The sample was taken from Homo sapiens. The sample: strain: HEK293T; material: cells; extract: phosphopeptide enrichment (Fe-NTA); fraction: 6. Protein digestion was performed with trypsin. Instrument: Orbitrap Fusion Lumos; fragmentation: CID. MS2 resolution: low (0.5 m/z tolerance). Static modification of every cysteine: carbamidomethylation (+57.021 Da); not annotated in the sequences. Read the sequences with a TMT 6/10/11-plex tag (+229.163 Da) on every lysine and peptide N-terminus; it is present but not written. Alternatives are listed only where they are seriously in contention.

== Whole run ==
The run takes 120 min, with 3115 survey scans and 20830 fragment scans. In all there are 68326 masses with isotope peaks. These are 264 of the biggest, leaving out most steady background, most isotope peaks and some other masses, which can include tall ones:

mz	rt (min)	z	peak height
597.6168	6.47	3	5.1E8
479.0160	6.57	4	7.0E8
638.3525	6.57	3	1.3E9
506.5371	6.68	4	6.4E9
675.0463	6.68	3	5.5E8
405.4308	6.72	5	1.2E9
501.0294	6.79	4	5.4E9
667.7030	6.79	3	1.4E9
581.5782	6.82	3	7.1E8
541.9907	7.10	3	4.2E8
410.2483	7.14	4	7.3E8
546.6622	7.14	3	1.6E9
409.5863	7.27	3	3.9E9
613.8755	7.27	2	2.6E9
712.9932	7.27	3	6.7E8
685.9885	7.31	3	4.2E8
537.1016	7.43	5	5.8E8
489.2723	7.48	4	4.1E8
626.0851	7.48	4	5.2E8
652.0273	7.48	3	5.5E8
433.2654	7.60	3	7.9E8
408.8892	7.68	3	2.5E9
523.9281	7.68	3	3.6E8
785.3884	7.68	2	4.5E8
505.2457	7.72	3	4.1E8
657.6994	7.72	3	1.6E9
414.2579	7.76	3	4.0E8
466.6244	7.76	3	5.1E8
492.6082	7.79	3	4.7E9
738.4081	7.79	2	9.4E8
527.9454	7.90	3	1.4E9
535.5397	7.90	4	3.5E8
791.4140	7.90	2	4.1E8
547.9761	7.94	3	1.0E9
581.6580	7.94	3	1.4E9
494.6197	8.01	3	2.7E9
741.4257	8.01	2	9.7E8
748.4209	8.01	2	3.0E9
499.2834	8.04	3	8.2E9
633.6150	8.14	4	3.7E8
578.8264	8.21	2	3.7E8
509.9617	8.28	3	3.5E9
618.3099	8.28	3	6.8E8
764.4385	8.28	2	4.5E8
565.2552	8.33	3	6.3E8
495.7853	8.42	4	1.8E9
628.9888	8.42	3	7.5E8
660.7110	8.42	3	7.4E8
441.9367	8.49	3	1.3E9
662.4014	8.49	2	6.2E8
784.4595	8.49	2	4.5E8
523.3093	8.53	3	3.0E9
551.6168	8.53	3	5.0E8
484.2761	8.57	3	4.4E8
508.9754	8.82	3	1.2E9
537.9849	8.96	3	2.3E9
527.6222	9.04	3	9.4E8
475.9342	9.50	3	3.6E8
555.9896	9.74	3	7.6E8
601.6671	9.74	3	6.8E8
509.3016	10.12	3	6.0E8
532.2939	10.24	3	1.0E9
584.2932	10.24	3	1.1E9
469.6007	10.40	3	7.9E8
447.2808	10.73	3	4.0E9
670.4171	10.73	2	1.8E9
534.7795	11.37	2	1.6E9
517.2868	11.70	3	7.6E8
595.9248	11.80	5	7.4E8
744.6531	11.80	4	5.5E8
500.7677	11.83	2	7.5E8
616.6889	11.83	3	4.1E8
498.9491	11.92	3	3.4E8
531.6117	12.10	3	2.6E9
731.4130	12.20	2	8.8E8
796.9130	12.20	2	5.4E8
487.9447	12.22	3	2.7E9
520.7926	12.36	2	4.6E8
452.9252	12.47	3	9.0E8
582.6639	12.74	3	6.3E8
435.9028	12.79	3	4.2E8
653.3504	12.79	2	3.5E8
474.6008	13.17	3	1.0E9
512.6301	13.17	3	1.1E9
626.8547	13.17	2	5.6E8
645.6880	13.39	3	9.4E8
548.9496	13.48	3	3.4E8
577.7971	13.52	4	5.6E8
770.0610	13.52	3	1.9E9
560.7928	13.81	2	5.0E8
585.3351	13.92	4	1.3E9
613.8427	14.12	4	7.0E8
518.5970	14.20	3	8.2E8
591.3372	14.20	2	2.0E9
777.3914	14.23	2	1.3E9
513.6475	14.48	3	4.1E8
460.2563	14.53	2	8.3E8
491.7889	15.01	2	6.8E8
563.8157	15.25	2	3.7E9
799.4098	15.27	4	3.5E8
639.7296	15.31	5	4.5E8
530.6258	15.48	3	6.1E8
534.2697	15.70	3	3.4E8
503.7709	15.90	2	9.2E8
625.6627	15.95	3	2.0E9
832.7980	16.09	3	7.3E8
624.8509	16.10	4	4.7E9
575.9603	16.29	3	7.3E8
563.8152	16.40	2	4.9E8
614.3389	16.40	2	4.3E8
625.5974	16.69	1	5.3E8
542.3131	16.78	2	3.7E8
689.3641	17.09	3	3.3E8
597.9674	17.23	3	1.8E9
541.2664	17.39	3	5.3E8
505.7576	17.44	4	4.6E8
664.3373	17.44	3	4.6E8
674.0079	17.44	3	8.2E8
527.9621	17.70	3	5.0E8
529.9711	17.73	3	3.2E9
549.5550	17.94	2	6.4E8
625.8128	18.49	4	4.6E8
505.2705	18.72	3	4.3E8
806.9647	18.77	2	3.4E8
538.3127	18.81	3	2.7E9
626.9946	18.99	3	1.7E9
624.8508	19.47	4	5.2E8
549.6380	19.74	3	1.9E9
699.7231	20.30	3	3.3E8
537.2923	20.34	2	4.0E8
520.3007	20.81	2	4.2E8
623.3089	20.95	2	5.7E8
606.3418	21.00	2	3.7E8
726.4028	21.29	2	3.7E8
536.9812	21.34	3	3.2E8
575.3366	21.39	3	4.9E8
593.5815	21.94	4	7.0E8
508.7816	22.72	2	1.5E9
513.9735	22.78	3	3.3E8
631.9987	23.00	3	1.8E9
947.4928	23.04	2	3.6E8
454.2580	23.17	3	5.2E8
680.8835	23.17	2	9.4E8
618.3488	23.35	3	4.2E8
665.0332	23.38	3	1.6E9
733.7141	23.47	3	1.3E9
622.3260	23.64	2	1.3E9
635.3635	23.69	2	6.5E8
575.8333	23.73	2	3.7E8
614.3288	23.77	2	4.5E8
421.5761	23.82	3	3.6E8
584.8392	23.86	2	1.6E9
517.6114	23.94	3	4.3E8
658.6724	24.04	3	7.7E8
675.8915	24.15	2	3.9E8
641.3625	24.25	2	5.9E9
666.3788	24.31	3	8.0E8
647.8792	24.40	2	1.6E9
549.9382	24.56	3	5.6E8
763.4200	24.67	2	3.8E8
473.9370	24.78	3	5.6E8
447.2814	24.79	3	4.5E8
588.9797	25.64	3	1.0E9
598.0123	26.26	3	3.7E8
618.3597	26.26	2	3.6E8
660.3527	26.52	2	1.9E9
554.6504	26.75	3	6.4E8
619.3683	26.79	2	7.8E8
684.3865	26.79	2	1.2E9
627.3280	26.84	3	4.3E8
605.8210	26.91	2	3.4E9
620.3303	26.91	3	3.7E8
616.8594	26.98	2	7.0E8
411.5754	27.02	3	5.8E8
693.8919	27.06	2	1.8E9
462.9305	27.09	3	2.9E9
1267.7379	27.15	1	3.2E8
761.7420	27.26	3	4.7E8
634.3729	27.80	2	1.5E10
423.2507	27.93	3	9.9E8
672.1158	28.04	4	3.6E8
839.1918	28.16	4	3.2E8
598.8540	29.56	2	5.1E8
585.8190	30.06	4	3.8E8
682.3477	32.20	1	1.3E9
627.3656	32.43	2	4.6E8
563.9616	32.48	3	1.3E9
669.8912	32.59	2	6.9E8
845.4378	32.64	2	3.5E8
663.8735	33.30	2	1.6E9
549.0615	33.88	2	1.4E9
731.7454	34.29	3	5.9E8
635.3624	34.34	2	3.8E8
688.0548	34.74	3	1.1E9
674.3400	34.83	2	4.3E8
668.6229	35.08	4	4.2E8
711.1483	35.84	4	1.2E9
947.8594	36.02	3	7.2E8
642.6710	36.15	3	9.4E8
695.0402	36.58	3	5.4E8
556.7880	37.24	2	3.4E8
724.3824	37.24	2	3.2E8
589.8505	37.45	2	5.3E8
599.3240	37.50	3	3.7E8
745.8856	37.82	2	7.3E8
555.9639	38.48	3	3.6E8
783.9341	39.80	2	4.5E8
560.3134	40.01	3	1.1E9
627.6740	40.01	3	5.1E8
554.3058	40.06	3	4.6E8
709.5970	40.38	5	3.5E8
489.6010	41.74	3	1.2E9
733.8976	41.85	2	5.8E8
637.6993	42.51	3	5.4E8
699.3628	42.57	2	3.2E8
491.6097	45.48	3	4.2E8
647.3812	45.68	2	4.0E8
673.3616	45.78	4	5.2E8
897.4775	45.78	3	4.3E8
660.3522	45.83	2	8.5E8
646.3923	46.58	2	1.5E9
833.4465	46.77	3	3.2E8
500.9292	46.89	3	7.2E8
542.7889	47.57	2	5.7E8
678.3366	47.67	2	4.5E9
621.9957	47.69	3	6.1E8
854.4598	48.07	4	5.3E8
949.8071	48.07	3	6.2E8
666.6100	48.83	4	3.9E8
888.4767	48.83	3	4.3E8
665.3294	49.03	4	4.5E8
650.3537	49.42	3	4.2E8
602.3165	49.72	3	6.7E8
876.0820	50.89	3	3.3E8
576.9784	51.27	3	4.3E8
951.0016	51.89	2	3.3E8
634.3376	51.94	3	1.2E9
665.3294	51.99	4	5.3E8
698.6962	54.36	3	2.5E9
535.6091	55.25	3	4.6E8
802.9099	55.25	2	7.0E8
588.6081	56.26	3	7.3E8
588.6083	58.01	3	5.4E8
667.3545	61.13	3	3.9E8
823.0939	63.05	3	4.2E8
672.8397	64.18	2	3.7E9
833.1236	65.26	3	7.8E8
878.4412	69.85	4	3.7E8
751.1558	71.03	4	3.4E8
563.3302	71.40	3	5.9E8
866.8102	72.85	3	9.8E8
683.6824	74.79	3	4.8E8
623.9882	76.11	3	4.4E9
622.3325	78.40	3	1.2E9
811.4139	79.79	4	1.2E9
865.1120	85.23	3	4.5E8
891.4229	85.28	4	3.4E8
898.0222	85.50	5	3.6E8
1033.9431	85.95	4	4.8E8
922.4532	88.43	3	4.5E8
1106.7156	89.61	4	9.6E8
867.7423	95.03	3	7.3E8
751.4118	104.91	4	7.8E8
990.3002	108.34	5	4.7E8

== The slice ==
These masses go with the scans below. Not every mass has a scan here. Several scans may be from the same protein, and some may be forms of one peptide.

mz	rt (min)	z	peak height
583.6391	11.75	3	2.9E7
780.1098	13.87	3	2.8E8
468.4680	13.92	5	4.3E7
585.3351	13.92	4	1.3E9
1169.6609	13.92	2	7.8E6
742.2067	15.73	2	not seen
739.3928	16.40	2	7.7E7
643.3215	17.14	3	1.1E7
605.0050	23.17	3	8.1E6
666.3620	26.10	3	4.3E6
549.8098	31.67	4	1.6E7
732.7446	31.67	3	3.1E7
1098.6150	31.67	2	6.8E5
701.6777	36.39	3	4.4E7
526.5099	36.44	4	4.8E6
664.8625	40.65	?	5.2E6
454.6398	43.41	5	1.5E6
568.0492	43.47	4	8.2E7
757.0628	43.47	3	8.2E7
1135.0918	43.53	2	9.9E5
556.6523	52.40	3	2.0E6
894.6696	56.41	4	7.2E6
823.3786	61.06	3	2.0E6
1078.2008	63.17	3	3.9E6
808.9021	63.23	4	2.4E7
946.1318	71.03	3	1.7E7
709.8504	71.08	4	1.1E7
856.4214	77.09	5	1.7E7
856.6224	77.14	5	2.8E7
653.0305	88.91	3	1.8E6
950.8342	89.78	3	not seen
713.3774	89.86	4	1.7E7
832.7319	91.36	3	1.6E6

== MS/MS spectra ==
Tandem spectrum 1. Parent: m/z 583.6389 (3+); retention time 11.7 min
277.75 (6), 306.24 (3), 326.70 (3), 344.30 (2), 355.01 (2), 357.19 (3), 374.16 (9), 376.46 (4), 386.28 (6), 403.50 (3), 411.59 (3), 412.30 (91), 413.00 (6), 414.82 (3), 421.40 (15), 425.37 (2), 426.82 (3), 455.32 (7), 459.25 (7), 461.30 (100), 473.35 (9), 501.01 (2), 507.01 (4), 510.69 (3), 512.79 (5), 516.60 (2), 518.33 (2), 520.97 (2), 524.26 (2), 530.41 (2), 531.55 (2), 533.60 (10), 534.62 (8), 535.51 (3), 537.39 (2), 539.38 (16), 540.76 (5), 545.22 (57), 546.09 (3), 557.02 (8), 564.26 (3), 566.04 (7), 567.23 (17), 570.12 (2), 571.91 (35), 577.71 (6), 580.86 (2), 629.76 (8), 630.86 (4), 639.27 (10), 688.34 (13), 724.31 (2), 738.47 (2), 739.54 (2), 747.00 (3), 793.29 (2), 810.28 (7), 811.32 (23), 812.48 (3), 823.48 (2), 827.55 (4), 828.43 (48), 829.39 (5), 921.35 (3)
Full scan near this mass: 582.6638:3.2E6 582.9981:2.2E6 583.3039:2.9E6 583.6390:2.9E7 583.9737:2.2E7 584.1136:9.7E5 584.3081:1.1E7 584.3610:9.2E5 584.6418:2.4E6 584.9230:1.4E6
What each peak is: y2 at 473.35, b8++ at 639.27, y2-H2O at 455.32
Proposed peptide: YGY(ph)LNEQVPK
Confidence: 0.35
Source protein: Matrix metalloproteinase-28 (MMP28, Q9H239), if the peptide is right

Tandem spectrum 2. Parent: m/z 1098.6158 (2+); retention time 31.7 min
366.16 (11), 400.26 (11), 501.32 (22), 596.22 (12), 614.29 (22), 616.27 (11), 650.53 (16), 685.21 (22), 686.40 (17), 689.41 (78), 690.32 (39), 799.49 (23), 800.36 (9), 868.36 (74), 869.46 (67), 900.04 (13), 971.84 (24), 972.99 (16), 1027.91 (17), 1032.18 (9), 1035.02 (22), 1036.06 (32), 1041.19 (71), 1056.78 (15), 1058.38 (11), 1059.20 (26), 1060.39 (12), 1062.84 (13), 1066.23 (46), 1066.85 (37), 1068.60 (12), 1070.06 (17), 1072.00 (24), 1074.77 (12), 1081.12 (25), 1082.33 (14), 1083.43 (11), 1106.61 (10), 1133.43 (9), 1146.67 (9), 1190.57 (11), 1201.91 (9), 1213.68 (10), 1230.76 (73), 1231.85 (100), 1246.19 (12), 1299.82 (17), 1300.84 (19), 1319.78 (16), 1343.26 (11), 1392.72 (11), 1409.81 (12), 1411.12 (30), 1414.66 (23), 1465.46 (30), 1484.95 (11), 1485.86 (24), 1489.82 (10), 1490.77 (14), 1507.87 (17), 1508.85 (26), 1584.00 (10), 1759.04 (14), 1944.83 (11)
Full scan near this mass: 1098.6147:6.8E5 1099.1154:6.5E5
What each peak is: y4 at 689.41, y7 at 1230.76, b2 at 400.26, b3 at 501.32, b4 at 614.29, b6 at 799.49, b10 at 1507.87, y7-NH3 at 1213.68, y8-H3PO4 at 1299.82, y8-H3PO4++ at 650.53, y10-H3PO4 at 1484.95, b10-H3PO4 at 1409.81, b10-H2O at 1489.82, b10-NH3 at 1490.77, y4 13C at 690.32, b6 13C at 800.36
Proposed peptide: AVTIANS(ph)PSKPSEK
Confidence: 0.98
Source protein: Serum response factor-binding protein 1 (SRFBP1, Q8NEF9)

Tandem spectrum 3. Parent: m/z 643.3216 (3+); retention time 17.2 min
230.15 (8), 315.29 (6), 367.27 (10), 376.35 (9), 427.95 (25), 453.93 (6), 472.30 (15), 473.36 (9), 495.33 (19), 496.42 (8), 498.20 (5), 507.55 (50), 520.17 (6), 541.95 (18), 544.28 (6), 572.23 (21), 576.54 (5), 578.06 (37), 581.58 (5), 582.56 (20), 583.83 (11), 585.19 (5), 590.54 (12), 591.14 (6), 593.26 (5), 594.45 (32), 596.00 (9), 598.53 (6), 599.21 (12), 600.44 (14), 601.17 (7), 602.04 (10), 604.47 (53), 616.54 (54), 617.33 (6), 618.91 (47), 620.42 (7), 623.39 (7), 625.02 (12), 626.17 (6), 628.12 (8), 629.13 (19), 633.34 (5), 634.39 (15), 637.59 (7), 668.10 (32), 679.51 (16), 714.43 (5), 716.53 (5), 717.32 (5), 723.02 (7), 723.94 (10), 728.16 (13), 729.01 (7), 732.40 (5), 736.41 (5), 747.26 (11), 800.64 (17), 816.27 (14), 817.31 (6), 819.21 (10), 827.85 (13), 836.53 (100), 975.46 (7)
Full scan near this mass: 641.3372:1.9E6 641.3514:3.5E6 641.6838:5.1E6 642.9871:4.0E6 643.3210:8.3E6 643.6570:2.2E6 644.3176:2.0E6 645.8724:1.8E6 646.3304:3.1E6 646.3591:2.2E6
What each peak is: nothing assigned
Proposed peptide: unidentified

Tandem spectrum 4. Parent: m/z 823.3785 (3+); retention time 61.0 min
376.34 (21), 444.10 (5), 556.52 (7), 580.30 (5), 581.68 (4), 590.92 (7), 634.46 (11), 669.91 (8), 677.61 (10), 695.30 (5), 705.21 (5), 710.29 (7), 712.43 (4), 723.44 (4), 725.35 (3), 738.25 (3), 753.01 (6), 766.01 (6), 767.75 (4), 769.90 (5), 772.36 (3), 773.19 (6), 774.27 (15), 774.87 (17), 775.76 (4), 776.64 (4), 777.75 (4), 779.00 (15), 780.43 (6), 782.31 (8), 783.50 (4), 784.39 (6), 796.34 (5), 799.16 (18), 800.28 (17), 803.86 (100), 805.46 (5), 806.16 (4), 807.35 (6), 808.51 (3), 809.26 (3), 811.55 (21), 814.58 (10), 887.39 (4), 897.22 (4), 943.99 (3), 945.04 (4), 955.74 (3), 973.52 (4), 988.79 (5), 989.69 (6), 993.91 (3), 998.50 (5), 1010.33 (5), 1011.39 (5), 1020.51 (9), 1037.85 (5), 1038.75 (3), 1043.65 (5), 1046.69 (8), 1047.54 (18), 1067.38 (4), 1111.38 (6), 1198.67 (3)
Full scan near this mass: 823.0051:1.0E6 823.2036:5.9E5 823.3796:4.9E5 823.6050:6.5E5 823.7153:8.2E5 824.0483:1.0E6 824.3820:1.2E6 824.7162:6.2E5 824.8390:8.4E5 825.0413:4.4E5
What each peak is: y1 at 376.34, y3 at 580.30, y5 at 782.31, b7 at 897.22, b8 at 1010.33, b9 at 1111.38, b11-H3PO4++ at 634.46, b12-H3PO4++ at 677.61, y5 13C at 783.50
Proposed peptide: MSSSTSSLTSS(ph)SSFSDGFK
Confidence: 0.30
Could also be: MSSSTSSLTSSSS(ph)FSDGFK (0.15); MSSSTSSLTS(ph)SSSFSDGFK (0.15); MSSSTSSLTSSS(ph)SFSDGFK (0.15)
The site of the modification is ambiguous.
Source protein: Protein TANC1 (TANC1, Q9C0D5), if the peptide is right

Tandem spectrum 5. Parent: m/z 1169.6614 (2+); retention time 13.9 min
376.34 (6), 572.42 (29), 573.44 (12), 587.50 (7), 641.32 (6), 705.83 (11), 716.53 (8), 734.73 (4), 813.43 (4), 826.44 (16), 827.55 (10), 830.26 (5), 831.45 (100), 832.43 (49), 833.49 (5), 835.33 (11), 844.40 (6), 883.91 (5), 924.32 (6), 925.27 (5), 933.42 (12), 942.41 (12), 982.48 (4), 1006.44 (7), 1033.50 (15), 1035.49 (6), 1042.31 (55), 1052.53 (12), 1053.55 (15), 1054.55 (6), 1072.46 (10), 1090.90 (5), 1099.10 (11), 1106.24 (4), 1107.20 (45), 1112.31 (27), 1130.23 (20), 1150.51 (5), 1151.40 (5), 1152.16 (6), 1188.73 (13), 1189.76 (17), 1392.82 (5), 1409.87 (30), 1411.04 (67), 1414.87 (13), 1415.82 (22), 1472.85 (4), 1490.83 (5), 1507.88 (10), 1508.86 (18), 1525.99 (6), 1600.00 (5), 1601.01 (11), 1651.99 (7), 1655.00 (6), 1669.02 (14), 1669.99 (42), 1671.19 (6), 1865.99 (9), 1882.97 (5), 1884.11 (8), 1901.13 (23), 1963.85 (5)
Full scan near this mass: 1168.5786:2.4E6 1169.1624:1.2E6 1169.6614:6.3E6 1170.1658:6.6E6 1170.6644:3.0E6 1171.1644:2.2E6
What each peak is: y1 at 376.34, y3 at 572.42, y7 at 1053.55, y8 at 1150.51, y9 at 1507.88, b1 at 587.50, b2 at 716.53, b3 at 831.45, b4 at 1188.73, b6 at 1414.87, b8 at 1600.00, y4-H3PO4 at 641.32, y6-H3PO4 at 826.44, y7-H2O at 1035.49, y8-H3PO4 at 1052.53, y9-H3PO4 at 1409.87, y9-NH3 at 1490.83, b3-H2O at 813.43, b9-H3PO4 at 1669.02, b9-H3PO4++ at 835.33, y3 13C at 573.44, y6-H3PO4 13C at 827.55, b3 13C at 832.43, y7 13C at 1054.55
Proposed peptide: KEDKPEGQS(ph)PVK
Confidence: 0.99
Source protein: (E3-independent) E2 ubiquitin-conjugating enzyme (UBE2O, Q9C0C9)

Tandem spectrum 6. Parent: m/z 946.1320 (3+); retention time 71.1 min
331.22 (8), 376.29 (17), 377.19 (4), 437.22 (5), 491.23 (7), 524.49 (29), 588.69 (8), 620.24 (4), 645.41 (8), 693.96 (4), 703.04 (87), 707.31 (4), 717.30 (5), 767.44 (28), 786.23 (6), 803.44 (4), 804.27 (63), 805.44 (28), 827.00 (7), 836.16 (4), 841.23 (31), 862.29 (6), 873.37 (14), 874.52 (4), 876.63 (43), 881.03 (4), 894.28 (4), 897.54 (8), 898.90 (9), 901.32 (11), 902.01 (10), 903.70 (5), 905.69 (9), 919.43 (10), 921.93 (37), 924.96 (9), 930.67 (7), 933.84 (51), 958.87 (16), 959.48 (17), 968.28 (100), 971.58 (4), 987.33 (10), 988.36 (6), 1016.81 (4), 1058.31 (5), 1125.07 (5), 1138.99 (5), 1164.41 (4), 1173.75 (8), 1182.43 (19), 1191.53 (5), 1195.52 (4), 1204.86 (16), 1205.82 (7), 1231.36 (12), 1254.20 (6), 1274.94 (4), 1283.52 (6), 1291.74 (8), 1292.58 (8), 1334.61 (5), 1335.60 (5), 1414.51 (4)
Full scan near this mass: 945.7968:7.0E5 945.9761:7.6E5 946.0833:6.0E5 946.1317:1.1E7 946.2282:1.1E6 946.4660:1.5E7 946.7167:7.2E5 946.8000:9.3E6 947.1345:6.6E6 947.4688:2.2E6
What each peak is: y1 at 376.29, y2 at 491.23, y3 at 620.24, y4 at 707.31, y5 at 804.27, y6 at 971.58, b1 at 331.22, b5++ at 524.49, b6++ at 588.69, b7++ at 645.41, b8++ at 703.04, b9++ at 767.44, b10++ at 841.23, b11++ at 876.63, b12++ at 933.84, b16++ at 1173.75, b17++ at 1231.36, y6-H3PO4 at 873.37, y6-H3PO4++ at 437.22, y7-H3PO4 at 987.33, y10-H3PO4 at 1334.61, b13-H3PO4++ at 968.28, b17-H3PO4++ at 1182.43, b12-NH3++ or b12-H2O++ at 924.96, y17-H3PO4++ or y16++ at 1204.86, y1 13C at 377.19, y5 13C at 805.44, y6-H3PO4 13C at 874.52, y7-H3PO4 13C at 988.36, y10-H3PO4 13C at 1335.60
Proposed peptide: TPFKDEIDEFANS(ph)PSEDK
Confidence: 0.99
Source protein: Chromodomain-helicase-DNA-binding protein 7 (CHD7, Q9P2D1)

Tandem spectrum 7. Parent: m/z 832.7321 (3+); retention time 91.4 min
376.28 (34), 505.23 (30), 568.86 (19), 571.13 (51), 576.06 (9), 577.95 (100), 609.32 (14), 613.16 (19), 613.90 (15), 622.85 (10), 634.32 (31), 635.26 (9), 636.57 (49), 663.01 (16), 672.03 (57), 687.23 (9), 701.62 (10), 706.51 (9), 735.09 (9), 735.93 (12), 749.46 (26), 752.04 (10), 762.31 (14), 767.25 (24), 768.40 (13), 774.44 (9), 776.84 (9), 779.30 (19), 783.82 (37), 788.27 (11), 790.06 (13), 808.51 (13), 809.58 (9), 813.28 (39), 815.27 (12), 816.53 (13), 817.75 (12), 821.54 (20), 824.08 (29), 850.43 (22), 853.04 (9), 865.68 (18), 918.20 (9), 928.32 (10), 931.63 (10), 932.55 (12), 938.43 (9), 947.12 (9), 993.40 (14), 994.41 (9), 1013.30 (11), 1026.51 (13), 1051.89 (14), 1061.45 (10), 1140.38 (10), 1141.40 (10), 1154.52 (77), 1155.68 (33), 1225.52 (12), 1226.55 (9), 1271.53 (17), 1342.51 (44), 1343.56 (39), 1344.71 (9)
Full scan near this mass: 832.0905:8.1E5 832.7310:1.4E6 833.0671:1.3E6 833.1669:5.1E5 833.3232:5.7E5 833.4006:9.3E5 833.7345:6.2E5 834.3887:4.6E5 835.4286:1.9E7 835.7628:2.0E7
What each peak is: y1 at 376.28, y2 at 505.23, y3 at 634.32, y5 at 928.32, y7 at 1154.52, y7++ at 577.95, y8 at 1225.52, y8++ at 613.16, y12++ at 865.68, b3 at 609.32, b5 at 767.25, b7 at 993.40, b8++ at 571.13, b9 at 1271.53, b9++ at 636.57, b10 at 1342.51, b10++ at 672.03, b13++ at 850.43, b10-H3PO4++ at 622.85, b12-H3PO4++ at 735.93, b16-H2O++ at 1051.89, y3 13C at 635.26, b5 13C at 768.40, b7 13C at 994.41, y7 13C at 1155.68, y8 13C at 1226.55, b10 13C at 1343.56
Proposed peptide: S(ph)VIGTPEFMAPEMYEEK
Confidence: 0.85
Could also be: SVIGT(ph)PEFMAPEMYEEK (0.15)
The site of the modification is ambiguous.
Source protein: Serine/threonine-protein kinase WNK1 (WNK1, Q9H4A3) (or a close relative)

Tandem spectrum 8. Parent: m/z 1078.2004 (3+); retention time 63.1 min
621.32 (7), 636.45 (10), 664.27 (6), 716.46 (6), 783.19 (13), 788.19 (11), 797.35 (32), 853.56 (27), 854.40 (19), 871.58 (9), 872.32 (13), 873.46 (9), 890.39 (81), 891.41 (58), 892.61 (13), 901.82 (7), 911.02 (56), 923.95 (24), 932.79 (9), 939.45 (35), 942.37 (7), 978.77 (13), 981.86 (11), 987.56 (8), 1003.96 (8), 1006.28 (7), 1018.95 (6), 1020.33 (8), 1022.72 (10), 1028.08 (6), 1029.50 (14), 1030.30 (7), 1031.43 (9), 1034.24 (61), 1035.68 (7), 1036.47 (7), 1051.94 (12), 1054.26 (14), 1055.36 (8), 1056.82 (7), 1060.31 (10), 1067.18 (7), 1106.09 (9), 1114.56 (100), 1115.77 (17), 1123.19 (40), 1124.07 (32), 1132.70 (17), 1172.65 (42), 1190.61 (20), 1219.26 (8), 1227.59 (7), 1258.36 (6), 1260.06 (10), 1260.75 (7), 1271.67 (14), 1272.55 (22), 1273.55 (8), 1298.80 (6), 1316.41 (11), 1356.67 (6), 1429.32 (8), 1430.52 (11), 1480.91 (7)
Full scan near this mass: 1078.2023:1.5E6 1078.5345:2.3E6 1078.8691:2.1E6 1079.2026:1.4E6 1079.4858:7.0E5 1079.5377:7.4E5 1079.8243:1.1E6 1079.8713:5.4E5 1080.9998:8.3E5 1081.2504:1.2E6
What each peak is: y6 at 664.27, y8 at 890.39, y12 at 1356.67, y18++ at 981.86, b2 at 716.46, b4 at 942.37, b7++ at 636.45, b10++ at 797.35, b11++ at 853.56, b13++ at 939.45, b15++ at 1031.43, b16++ at 1114.56, y17-H2O++ at 923.95, b17-H3PO4++ at 1123.19, b24-H3PO4++ at 1480.91, y17++ or y18-H3PO4++ at 932.79, b7 or b20-H3PO4++ at 1271.67, y8 13C at 891.41
Proposed peptide: EKPELSEPSHLNGPSS(ph)DPEAAFLSR
Confidence: 0.70
Could also be: EKPELSEPSHLNGPS(ph)SDPEAAFLSR (0.30)
The site of the modification is ambiguous.
Source protein: Serine/threonine-protein kinase WNK1 (WNK1, Q9H4A3)

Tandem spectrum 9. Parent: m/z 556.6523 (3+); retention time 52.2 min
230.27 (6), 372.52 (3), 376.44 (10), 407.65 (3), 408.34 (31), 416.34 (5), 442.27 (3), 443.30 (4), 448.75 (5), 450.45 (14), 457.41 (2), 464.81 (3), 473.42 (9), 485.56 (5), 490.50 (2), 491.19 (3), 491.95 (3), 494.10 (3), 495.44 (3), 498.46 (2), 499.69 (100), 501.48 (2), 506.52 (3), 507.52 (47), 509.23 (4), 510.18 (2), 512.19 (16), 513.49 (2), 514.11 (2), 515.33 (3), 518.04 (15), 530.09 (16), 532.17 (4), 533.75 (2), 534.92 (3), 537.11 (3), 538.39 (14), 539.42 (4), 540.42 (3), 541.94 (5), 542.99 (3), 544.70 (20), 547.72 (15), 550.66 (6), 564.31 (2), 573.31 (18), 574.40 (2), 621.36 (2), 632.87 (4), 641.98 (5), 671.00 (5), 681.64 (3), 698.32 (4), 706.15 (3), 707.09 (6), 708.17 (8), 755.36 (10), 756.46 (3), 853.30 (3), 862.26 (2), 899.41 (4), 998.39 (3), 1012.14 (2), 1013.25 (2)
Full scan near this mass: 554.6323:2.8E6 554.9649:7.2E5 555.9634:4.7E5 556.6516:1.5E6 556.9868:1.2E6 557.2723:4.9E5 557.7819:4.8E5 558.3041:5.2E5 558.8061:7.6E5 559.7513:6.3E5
What each peak is: nothing assigned
Proposed peptide: none found

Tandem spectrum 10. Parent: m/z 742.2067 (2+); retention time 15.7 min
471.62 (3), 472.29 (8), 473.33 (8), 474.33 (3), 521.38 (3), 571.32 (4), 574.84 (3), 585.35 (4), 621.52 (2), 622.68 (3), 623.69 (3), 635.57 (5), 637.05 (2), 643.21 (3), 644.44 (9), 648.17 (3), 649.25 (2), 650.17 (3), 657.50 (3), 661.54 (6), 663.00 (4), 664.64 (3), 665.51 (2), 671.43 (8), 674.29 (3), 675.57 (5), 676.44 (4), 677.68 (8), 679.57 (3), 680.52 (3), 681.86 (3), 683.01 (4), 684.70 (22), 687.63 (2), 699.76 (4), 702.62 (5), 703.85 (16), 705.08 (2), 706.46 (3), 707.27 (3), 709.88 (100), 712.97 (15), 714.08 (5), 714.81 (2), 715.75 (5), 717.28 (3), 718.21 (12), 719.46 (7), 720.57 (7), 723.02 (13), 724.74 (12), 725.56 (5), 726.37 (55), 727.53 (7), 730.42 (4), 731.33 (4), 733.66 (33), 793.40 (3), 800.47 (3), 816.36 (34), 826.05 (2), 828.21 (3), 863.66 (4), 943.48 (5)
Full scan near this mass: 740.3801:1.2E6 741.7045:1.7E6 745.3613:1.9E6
What each peak is: nothing assigned
Proposed peptide: unidentified

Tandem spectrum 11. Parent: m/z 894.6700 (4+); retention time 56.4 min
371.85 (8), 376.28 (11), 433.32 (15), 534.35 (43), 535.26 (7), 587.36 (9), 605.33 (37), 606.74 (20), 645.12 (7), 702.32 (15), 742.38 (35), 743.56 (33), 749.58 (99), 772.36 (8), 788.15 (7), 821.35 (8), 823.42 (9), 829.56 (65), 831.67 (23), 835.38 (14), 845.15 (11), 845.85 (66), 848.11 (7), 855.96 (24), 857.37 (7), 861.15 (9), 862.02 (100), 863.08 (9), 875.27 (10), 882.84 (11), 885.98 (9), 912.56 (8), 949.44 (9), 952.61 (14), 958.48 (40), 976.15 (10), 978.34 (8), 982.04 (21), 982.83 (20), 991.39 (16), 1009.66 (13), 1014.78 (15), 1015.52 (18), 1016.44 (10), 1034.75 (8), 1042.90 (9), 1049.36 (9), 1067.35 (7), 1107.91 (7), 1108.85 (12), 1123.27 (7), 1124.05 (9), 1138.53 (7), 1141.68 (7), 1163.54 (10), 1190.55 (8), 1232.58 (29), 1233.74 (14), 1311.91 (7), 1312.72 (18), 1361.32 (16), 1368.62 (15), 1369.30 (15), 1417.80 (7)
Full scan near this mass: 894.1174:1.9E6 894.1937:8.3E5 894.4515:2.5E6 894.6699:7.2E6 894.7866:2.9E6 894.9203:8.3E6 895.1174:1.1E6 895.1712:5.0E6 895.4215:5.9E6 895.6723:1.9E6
What each peak is: y1 at 376.28, y2 at 433.32, y3 at 534.35, y4 at 605.33, y5 at 742.38, y5++ at 371.85, y12+++ at 606.74, y13+++ at 645.12, y16++ at 1124.05, y16+++ at 749.58, b3 at 587.36, b4 at 702.32, b6 at 978.34, b7 at 1049.36, b8 at 1163.54, b15++ at 1123.27, b19++ at 1361.32, b20++ at 1417.80, b9-H3PO4 at 1232.58, b14-H3PO4++ at 1009.66, b16-H3PO4++ at 1138.53, b19-H3PO4++ at 1311.91, b20-H3PO4++ at 1368.62, b21+++ or y22-H2O+++ at 991.39, y3 13C at 535.26, b9-H3PO4 13C at 1233.74
Proposed peptide: DEIDEFANS(ph)PSEDKEESMEIHATGK
Confidence: 0.60
Could also be: DEIDEFANSPSEDKEES(ph)MEIHATGK (0.20); DEIDEFANSPS(ph)EDKEESMEIHATGK (0.20)
The site of the modification is ambiguous.
Source protein: Chromodomain-helicase-DNA-binding protein 7 (CHD7, Q9P2D1)

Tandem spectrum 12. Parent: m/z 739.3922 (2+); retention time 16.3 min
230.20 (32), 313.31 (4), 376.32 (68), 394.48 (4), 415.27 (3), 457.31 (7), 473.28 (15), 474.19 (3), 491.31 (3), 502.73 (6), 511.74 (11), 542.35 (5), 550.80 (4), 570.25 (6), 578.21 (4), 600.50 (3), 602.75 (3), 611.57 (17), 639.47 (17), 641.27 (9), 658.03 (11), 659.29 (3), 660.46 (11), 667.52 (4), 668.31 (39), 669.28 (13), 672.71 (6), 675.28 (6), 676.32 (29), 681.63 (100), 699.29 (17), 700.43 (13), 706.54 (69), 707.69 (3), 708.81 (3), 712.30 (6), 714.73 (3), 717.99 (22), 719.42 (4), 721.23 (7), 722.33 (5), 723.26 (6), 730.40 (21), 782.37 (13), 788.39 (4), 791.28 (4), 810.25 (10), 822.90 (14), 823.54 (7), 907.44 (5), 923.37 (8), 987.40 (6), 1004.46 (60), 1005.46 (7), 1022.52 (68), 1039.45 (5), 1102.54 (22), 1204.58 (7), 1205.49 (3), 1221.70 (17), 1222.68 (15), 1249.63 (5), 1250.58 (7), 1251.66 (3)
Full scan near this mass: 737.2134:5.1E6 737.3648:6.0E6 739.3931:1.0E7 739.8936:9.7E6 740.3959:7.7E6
What each peak is: y1 at 376.32, y2 at 491.31, y3 at 578.21, y6++ at 511.74, b2 at 457.31, b3 at 570.25, b6 at 987.40, b7 at 1102.54, y2-H2O at 473.28, y4-H2O at 723.26, y5-H3PO4 at 810.25, y6-H3PO4 at 923.37, b4-H3PO4 at 639.47, b4-H2O at 719.42, b7-H3PO4 at 1004.46, a3 at 542.35, parent-H2O++ at 730.40, b7-H3PO4 13C at 1005.46
Proposed peptide: ARLS(ph)YSDK
Confidence: 0.75
Could also be: ARLSYS(ph)DK (0.25)
The site of the modification is ambiguous.
Source protein: Protein kinase C delta type (PRKCD, Q05655)

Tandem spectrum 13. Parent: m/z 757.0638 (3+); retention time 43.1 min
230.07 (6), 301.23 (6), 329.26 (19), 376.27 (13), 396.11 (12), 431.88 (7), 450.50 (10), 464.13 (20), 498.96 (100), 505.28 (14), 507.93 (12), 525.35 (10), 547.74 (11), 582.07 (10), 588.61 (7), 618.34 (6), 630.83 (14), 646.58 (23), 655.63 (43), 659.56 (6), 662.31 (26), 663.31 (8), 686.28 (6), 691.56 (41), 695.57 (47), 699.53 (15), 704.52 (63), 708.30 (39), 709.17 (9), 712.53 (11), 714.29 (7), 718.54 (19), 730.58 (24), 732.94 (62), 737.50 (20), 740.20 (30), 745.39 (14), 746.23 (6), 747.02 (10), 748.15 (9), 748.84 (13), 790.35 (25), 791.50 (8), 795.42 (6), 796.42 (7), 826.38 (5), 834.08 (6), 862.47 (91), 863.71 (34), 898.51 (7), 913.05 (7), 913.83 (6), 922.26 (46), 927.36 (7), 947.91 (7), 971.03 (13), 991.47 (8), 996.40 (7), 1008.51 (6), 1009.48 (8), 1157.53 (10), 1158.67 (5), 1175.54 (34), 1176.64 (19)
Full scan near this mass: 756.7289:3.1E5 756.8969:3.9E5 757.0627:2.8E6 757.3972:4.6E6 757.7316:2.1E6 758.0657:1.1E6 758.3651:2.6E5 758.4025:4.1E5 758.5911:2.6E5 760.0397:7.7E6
What each peak is: y1 at 376.27, y2 at 505.28, y3 at 618.34, y5 at 862.47, y5++ at 431.88, y6 at 991.47, y8 at 1175.54, y10++ at 740.20, y13++ at 922.26, y14++ at 971.03, b1 at 329.26, b3 at 525.35, b4 at 662.31, b5 at 790.35, b6 at 927.36, b10++ at 704.52, b12++ at 826.38, b14++ at 947.91, y8-H2O at 1157.53, y10-H3PO4++ at 691.56, y11-H2O++ at 795.42, b7-H3PO4 at 996.40, b7-H3PO4++ at 498.96, b9-H2O++ at 630.83, b10-H3PO4++ at 655.63, b13-H3PO4++ at 834.08, b14-H3PO4++ at 898.51, a1 at 301.23, b6++ or b10-H2O+++ at 464.13, b7++ or b8-H3PO4++ at 547.74, b4 13C at 663.31, b5 13C at 791.50, y8-H2O 13C at 1158.67, y8 13C at 1176.64
Proposed peptide: VPVHQHS(ph)PSEPFLEK
Confidence: 0.98
Source protein: Chromodomain-helicase-DNA-binding protein 7 (CHD7, Q9P2D1)

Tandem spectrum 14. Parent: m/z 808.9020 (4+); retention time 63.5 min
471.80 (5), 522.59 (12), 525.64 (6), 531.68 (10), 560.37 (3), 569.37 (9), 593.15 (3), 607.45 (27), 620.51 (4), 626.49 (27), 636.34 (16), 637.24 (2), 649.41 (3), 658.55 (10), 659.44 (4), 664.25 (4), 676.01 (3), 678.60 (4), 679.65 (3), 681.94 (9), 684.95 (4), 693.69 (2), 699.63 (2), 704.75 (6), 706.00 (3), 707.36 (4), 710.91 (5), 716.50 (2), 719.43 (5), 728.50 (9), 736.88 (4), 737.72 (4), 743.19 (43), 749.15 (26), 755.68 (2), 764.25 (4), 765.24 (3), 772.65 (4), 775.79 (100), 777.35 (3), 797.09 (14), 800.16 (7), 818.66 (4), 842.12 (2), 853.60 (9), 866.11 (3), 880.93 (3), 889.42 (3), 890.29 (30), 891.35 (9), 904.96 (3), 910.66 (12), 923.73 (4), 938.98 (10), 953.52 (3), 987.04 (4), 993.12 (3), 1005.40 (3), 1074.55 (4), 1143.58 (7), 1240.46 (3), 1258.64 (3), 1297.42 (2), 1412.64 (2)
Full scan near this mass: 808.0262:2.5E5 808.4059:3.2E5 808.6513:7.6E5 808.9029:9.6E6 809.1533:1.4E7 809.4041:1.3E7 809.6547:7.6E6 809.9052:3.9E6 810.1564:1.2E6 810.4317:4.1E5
What each peak is: y4 at 522.59, y6 at 664.25, y8 at 890.29, y9 at 1005.40, y13++ at 707.36, y16++ at 889.42, b2 at 716.50, b7++ at 636.34, b9++ at 728.50, b10++ at 797.09, b11++ at 853.60, b12++ at 910.66, b12+++ at 607.45, b13++ at 938.98, b13+++ at 626.49, b16+++ at 743.19, y10-H3PO4 at 1074.55, y12-H3PO4 at 1258.64, y13-H3PO4++ at 658.55, b17-H3PO4+++ at 749.15, b17-H2O+++ at 775.79, y8 13C at 891.35
Proposed peptide: EKPELSEPSHLNGPSS(ph)DPEAAFLSR
Confidence: 0.70
Could also be: EKPELSEPSHLNGPS(ph)SDPEAAFLSR (0.30)
The site of the modification is ambiguous.
Source protein: Serine/threonine-protein kinase WNK1 (WNK1, Q9H4A3)

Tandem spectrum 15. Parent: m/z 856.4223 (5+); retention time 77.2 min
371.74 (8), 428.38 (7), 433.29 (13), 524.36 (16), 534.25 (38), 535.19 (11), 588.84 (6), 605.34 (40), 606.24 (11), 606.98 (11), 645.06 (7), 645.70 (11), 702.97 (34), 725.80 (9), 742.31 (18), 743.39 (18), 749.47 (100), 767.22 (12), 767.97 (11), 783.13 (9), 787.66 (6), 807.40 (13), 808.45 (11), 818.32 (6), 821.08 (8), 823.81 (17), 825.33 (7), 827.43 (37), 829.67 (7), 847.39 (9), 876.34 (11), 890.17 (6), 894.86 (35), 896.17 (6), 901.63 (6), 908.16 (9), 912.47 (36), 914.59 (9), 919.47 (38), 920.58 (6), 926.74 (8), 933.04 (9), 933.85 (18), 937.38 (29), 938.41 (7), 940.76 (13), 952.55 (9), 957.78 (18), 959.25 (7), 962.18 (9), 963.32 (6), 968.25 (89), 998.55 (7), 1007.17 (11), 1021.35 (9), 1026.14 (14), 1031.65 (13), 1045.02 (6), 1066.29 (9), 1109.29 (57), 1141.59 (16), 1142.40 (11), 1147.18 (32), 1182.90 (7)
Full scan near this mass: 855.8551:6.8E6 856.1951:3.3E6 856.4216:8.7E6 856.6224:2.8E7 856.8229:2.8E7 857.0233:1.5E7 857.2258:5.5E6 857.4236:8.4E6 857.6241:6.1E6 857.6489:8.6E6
Against scan 6, this peptide measures about 1441.70 Da heavier. The peaks in common include that scan's b5++, b6++, b8++ and b11++.
What each peak is: y2 at 433.29, y3 at 534.25, y4 at 605.34, y5 at 742.31, y5++ at 371.74, y14++ at 1031.65, y16+++ at 749.47, b5++ at 524.36, b6++ at 588.84, b8++ at 702.97, b11++ at 876.34, b15++ at 1109.29, b4-H2O at 914.59, b13-H3PO4++ at 968.25, b24-H3PO4+++ at 1147.18, y3 13C at 535.19, y4 13C at 606.24
Proposed peptide: TPFKDEIDEFANS(ph)PSEDKEESMEIHATGK
Confidence: 0.70
Could also be: TPFKDEIDEFANSPS(ph)EDKEESMEIHATGK (0.15); TPFKDEIDEFANSPSEDKEES(ph)MEIHATGK (0.15)
The site of the modification is ambiguous.
Source protein: Chromodomain-helicase-DNA-binding protein 7 (CHD7, Q9P2D1)

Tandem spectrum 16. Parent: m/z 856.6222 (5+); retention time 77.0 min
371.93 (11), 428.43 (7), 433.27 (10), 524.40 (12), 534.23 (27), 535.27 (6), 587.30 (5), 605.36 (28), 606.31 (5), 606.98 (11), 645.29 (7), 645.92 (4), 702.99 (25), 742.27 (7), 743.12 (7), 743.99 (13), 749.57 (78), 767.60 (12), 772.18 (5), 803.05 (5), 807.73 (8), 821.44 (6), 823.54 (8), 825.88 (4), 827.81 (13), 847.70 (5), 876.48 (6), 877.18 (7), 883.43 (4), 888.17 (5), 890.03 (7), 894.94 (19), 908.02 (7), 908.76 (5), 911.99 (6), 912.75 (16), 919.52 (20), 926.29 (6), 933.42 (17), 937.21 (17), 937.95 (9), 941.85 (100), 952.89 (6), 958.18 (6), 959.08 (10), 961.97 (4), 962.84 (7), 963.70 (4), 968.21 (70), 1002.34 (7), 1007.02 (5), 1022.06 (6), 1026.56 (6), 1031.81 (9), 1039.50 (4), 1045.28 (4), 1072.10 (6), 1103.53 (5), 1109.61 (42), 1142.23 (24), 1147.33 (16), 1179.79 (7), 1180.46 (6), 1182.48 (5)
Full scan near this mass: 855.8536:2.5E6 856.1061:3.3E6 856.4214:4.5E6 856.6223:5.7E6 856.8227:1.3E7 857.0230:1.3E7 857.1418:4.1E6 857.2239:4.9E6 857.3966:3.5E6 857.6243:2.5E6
What each peak is: y2 at 433.27, y3 at 534.23, y4 at 605.36, y5 at 742.27, y5++ at 371.93, y14++ at 1031.81, y16+++ at 749.57, y21+++ at 959.08, b5++ at 524.40, b8++ at 702.99, b9++ at 767.60, b12++ at 933.42, b23+++ at 1142.23, y4-H2O at 587.30, b13-H3PO4++ at 968.21, y3 13C at 535.27, y4 13C at 606.31
Proposed peptide: TPFKDEIDEFANS(ph)PSEDKEESMEIHATGK via the M+1 peak
Confidence: 0.55
Could also be: TPFKDEIDEFANSPSEDKEES(ph)MEIHATGK via the M+1 peak (0.25); TPFKDEIDEFANSPS(ph)EDKEESMEIHATGK via the M+1 peak (0.10)
The site of the modification is ambiguous.
Source protein: Chromodomain-helicase-DNA-binding protein 7 (CHD7, Q9P2D1)

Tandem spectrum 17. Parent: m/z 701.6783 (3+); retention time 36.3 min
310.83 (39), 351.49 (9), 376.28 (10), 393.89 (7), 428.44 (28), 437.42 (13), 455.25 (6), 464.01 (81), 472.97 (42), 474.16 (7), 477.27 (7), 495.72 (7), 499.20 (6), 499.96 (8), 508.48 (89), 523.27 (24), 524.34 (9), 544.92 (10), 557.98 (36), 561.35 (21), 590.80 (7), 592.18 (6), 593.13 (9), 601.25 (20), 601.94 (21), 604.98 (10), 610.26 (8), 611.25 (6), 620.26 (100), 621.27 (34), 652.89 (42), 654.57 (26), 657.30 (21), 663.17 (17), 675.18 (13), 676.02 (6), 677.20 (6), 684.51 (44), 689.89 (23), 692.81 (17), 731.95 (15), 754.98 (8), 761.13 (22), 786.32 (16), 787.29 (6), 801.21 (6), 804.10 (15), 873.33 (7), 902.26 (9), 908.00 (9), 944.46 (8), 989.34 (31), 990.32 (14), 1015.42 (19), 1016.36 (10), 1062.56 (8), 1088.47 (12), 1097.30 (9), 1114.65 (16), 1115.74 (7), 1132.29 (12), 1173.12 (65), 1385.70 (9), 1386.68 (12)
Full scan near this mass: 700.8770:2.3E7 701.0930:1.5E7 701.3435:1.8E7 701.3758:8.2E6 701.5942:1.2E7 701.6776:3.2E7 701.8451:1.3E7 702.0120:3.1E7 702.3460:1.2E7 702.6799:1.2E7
What each peak is: y4 at 523.27, y5 at 620.26, y5++ at 310.83, y6 at 801.21, y7 at 902.26, y8 at 989.34, y9 at 1088.47, y9++ at 544.92, b3 at 561.35, b5 at 786.32, b5++ at 393.89, b6 at 873.33, b6++ at 437.42, b7 at 944.46, b7++ at 472.97, b8 at 1015.42, b8++ at 508.48, b9 at 1114.65, b9++ at 557.98, b10++ at 601.25, b15++ at 908.00, y12-H3PO4++ at 610.26, b8-H2O++ at 499.20, b10-H2O++ at 592.18, b12-H3PO4 at 1385.70, y4 13C at 524.34, y5 13C at 621.27, b5 13C at 787.29, y8 13C at 990.32, b8 13C at 1016.36, b9 13C at 1115.74
Proposed peptide: LSMPQSAAVSTT(ph)PPHNR
Confidence: 0.90
Could also be: LSMPQSAAVST(ph)TPPHNR (0.05)
The site of the modification is ambiguous.
Source protein: Ral GTPase-activating protein subunit beta (RALGAPB, Q86X10)

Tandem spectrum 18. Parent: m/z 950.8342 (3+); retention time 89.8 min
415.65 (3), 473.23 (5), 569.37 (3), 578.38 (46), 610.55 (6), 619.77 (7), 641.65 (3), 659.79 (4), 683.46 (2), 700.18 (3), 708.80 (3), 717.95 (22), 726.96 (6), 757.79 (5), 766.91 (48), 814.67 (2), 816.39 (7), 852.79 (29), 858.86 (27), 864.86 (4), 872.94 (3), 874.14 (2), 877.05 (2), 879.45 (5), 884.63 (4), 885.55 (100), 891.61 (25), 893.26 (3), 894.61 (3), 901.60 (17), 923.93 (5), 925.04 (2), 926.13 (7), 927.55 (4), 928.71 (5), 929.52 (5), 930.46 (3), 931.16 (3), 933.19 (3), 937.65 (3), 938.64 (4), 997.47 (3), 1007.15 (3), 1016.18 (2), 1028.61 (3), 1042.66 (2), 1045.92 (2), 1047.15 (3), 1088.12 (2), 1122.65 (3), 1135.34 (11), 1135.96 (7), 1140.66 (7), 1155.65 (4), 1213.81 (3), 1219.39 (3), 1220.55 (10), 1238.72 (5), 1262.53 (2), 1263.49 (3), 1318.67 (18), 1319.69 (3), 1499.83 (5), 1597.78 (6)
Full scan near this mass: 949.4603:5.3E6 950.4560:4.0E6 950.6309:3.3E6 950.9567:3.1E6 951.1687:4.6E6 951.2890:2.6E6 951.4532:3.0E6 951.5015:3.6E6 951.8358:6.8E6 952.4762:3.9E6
What each peak is: y2 at 473.23, y6 at 1155.65, y6++ at 578.38, y9++ at 766.91, y10++ at 816.39, y11++ at 872.94, y12++ at 938.64, b9 at 1318.67, y7-H3PO4 at 1238.72, y9-H3PO4++ at 717.95, b9-H3PO4 at 1220.55, b12-H3PO4 at 1597.78, b16-H3PO4++ at 1140.66
Proposed peptide: S(ph)ARLS(ph)AMLVPVT(ph)PEVKPK
Confidence: 0.75
Source protein: High mobility group nucleosome-binding domain-containing protein 5 (HMGN5, P82970), if the peptide is right

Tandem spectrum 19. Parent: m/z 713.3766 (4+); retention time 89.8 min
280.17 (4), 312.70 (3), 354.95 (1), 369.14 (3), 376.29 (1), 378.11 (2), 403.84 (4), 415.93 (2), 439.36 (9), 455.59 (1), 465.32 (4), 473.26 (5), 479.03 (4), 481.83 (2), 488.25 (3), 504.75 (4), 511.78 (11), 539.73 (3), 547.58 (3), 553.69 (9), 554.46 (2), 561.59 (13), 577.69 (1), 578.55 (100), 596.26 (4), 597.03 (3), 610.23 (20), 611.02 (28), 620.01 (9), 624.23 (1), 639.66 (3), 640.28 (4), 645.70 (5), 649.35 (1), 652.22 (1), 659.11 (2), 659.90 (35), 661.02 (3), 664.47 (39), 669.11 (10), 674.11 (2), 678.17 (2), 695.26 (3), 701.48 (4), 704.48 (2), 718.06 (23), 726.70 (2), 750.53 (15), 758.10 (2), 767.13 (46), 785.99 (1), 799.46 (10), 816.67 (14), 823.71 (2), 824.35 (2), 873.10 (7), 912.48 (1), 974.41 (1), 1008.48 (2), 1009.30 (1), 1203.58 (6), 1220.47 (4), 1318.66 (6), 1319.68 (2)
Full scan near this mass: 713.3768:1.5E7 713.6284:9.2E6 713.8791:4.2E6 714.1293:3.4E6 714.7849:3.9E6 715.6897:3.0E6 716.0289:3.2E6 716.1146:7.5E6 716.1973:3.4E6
What each peak is: y2 at 473.26, y4++ at 465.32, y6++ at 578.55, y7++ at 669.11, y9++ at 767.13, y9+++ at 511.78, y10++ at 816.67, y11++ at 873.10, b3++ at 312.70, b6++ at 488.25, b7++ at 553.69, b8++ at 610.23, b9 at 1318.66, b9++ at 659.90, y7-H3PO4++ at 620.01, y9-H3PO4++ at 718.06, b5-H3PO4++ at 403.84, b6-H3PO4++ at 439.36, b7-H3PO4++ at 504.75, b8-H3PO4++ at 561.59, b9-H3PO4++ at 611.02, b12-H3PO4++ at 799.46, a3 at 596.26
Proposed peptide: S(ph)ARLS(ph)AMLVPVT(ph)PEVKPK
Confidence: 0.95
Source protein: High mobility group nucleosome-binding domain-containing protein 5 (HMGN5, P82970)

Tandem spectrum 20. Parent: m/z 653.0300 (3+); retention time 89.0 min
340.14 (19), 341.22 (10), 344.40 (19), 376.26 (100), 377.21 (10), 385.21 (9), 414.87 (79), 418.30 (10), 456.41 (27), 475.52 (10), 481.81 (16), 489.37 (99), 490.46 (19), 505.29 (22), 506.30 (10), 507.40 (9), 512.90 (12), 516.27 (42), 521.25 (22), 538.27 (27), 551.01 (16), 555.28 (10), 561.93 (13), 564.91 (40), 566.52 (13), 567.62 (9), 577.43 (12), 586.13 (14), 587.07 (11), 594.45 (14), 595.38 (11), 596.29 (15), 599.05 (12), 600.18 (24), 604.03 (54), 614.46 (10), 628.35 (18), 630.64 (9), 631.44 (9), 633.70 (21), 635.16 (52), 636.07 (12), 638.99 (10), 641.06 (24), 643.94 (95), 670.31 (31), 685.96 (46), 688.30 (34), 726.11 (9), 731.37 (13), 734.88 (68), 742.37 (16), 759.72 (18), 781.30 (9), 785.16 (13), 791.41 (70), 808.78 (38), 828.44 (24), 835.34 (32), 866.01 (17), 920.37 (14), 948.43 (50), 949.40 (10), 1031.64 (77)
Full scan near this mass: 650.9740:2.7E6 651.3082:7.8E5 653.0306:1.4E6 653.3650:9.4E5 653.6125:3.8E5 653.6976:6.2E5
What each peak is: y1 at 376.26, y2 at 489.37, y4 at 731.37, y5 at 828.44, y5++ at 414.87, y6++ at 505.29, y7++ at 561.93, y8++ at 635.16, b5 at 688.30, b6 at 835.34, b6++ at 418.30, b7 at 948.43, b11++ at 734.88, b12++ at 791.41, y7-H3PO4++ at 512.90, b11-H3PO4++ at 685.96, b12-H3PO4++ at 742.37, b3 or b8-H3PO4++ at 516.27, b9-H3PO4++ or b8++ at 564.91, b10++ or b5-H2O at 670.31, y1 13C at 377.21, y2 13C at 490.46, b7 13C at 949.40
Proposed peptide: ANTTAFLT(ph)PLEIK
Confidence: 0.99
Source protein: CD2-associated protein (CD2AP, Q9Y5K6)

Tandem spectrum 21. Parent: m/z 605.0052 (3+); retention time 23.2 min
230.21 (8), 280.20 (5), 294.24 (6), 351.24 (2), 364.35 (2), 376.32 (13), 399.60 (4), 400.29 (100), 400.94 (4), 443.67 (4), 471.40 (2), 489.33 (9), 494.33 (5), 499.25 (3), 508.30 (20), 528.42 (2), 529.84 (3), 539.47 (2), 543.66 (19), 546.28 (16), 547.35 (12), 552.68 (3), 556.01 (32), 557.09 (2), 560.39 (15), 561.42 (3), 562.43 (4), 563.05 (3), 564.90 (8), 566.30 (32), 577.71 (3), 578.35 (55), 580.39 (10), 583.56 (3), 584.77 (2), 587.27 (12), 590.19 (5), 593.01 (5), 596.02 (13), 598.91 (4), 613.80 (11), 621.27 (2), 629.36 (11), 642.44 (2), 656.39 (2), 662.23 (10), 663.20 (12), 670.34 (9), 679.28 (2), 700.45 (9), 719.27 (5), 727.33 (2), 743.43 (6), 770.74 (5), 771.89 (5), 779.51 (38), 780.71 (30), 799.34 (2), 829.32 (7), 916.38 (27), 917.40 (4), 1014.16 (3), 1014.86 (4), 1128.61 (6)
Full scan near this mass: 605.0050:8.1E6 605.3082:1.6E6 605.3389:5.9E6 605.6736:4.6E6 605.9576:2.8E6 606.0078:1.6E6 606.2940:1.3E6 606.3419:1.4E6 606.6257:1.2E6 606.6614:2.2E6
What each peak is: y1 at 376.32, y2 at 489.33, y3 at 560.39, y4 at 727.33, b1 at 587.27, b1++ at 294.24, b6++ at 543.66, b8++ at 663.20, b9++ at 719.27, y2-H2O at 471.40, y4-H3PO4 at 629.36, y5-H3PO4 at 700.45, y7-H3PO4 at 916.38, y9-H3PO4 at 1128.61, y9-H3PO4++ at 564.90, b7-H3PO4++ at 578.35, b9-H3PO4++ at 670.34, a2 at 656.39, y9++ or b8-H3PO4++ at 613.80, y3 13C at 561.42, y7-H3PO4 13C at 917.40
Proposed peptide: KPDSEAS(ph)ALK
Confidence: 0.99
Source protein: Chromodomain-helicase-DNA-binding protein 7 (CHD7, Q9P2D1)

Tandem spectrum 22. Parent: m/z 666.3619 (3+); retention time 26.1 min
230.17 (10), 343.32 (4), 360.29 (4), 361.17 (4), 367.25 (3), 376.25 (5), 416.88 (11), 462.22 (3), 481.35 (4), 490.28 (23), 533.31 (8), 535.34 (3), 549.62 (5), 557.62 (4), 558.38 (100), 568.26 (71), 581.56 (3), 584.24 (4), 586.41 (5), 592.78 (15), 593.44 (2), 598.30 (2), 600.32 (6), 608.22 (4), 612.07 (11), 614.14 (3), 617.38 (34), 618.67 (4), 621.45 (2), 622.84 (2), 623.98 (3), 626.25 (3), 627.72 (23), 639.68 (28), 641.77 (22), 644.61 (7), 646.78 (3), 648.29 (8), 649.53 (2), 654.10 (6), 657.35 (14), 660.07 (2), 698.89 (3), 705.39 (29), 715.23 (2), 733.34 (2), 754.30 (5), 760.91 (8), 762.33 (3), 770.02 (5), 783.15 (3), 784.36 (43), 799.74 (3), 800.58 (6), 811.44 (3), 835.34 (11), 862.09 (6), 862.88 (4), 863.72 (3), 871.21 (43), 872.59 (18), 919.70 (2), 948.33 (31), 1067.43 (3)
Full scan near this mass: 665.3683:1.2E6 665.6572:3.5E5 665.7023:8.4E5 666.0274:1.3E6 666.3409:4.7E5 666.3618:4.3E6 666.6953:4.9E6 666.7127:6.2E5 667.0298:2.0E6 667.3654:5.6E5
What each peak is: y1 at 376.25, y3++ at 416.88, y6++ at 558.38, y7++ at 641.77, b1 at 361.17, b4 at 715.23, b10++ at 811.44, y7-H3PO4++ at 592.78, y8-H3PO4++ at 657.35, y9-H3PO4++ at 705.39, y10-H3PO4++ at 770.02, b5-H3PO4 at 784.36, b8-H3PO4 at 1067.43, b10-H3PO4++ at 762.33, a2 at 462.22, b2 or b6++ at 490.28
Proposed peptide: MEPQS(ph)PGEVKK
Confidence: 0.99
Source protein: Histone-lysine N-methyltransferase MECOM (MECOM, Q03112)

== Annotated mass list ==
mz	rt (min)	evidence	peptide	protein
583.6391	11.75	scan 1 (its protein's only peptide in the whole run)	YGY(ph)LNEQVPK (only a guess)	MMP28, if the peptide is right (rests on one peptide)
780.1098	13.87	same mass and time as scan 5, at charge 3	KEDKPEGQS(ph)PVK	UBE2O
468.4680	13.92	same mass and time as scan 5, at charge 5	KEDKPEGQS(ph)PVK	UBE2O
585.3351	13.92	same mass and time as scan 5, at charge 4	KEDKPEGQS(ph)PVK	UBE2O
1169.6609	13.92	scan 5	KEDKPEGQS(ph)PVK	UBE2O
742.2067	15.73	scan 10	unknown	-
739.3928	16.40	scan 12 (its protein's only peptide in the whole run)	ARLS(ph)YSDK (site uncertain)	PRKCD (rests on one peptide)
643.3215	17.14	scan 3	unknown	-
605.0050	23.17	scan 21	KPDSEAS(ph)ALK	CHD7
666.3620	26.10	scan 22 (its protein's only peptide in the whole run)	MEPQS(ph)PGEVKK	MECOM (rests on one peptide)
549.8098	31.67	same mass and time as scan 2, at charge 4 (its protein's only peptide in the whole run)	AVTIANS(ph)PSKPSEK	SRFBP1 (rests on one peptide)
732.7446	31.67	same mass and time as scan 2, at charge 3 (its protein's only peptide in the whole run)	AVTIANS(ph)PSKPSEK	SRFBP1 (rests on one peptide)
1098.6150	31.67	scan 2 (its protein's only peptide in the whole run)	AVTIANS(ph)PSKPSEK	SRFBP1 (rests on one peptide)
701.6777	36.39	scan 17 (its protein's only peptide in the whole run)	LSMPQSAAVSTT(ph)PPHNR (site uncertain)	RALGAPB (rests on one peptide)
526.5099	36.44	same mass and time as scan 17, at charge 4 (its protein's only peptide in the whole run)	LSMPQSAAVSTT(ph)PPHNR (site uncertain)	RALGAPB (rests on one peptide)
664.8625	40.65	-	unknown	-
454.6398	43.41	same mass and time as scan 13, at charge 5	VPVHQHS(ph)PSEPFLEK	CHD7
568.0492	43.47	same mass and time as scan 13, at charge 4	VPVHQHS(ph)PSEPFLEK	CHD7
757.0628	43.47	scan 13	VPVHQHS(ph)PSEPFLEK	CHD7
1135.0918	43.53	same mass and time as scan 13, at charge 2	VPVHQHS(ph)PSEPFLEK	CHD7
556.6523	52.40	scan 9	unknown	-
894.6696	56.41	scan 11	DEIDEFANS(ph)PSEDKEESMEIHATGK (site uncertain)	CHD7
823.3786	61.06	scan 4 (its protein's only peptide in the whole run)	MSSSTSSLTSS(ph)SSFSDGFK (only a guess)	TANC1, if the peptide is right (rests on one peptide)
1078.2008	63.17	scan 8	EKPELSEPSHLNGPSS(ph)DPEAAFLSR (site uncertain)	WNK1
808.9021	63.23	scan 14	EKPELSEPSHLNGPSS(ph)DPEAAFLSR (site uncertain)	WNK1
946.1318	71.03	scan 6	TPFKDEIDEFANS(ph)PSEDK	CHD7
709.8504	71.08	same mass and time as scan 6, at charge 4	TPFKDEIDEFANS(ph)PSEDK	CHD7
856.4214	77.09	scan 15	TPFKDEIDEFANS(ph)PSEDKEESMEIHATGK (site uncertain)	CHD7
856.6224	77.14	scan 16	TPFKDEIDEFANS(ph)PSEDKEESMEIHATGK via the M+1 peak (site uncertain)	CHD7
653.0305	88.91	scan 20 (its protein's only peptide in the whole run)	ANTTAFLT(ph)PLEIK	CD2AP (rests on one peptide)
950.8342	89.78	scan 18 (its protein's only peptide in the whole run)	S(ph)ARLS(ph)AMLVPVT(ph)PEVKPK (uncertain)	HMGN5, if the peptide is right (rests on one peptide)
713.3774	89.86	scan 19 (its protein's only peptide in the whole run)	S(ph)ARLS(ph)AMLVPVT(ph)PEVKPK	HMGN5 (rests on one peptide)
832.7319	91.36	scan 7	S(ph)VIGTPEFMAPEMYEEK (site uncertain)	WNK1 (or a close relative)

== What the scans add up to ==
- Scans 6, 11, 13, 15, 16 and 21: 5 peptides of Chromodomain-helicase-DNA-binding protein 7 (CHD7, Q9P2D1). These scans cover residues 551-565, 702-711 and 1862-1890 of its 2997 residues.
- Scans 7, 8 and 14: 2 peptides of Serine/threonine-protein kinase WNK1 (WNK1, Q9H4A3). These scans cover residues 382-398 and 1997-2021 of its 2382 residues. 1 of the peptides could also come from a close relative.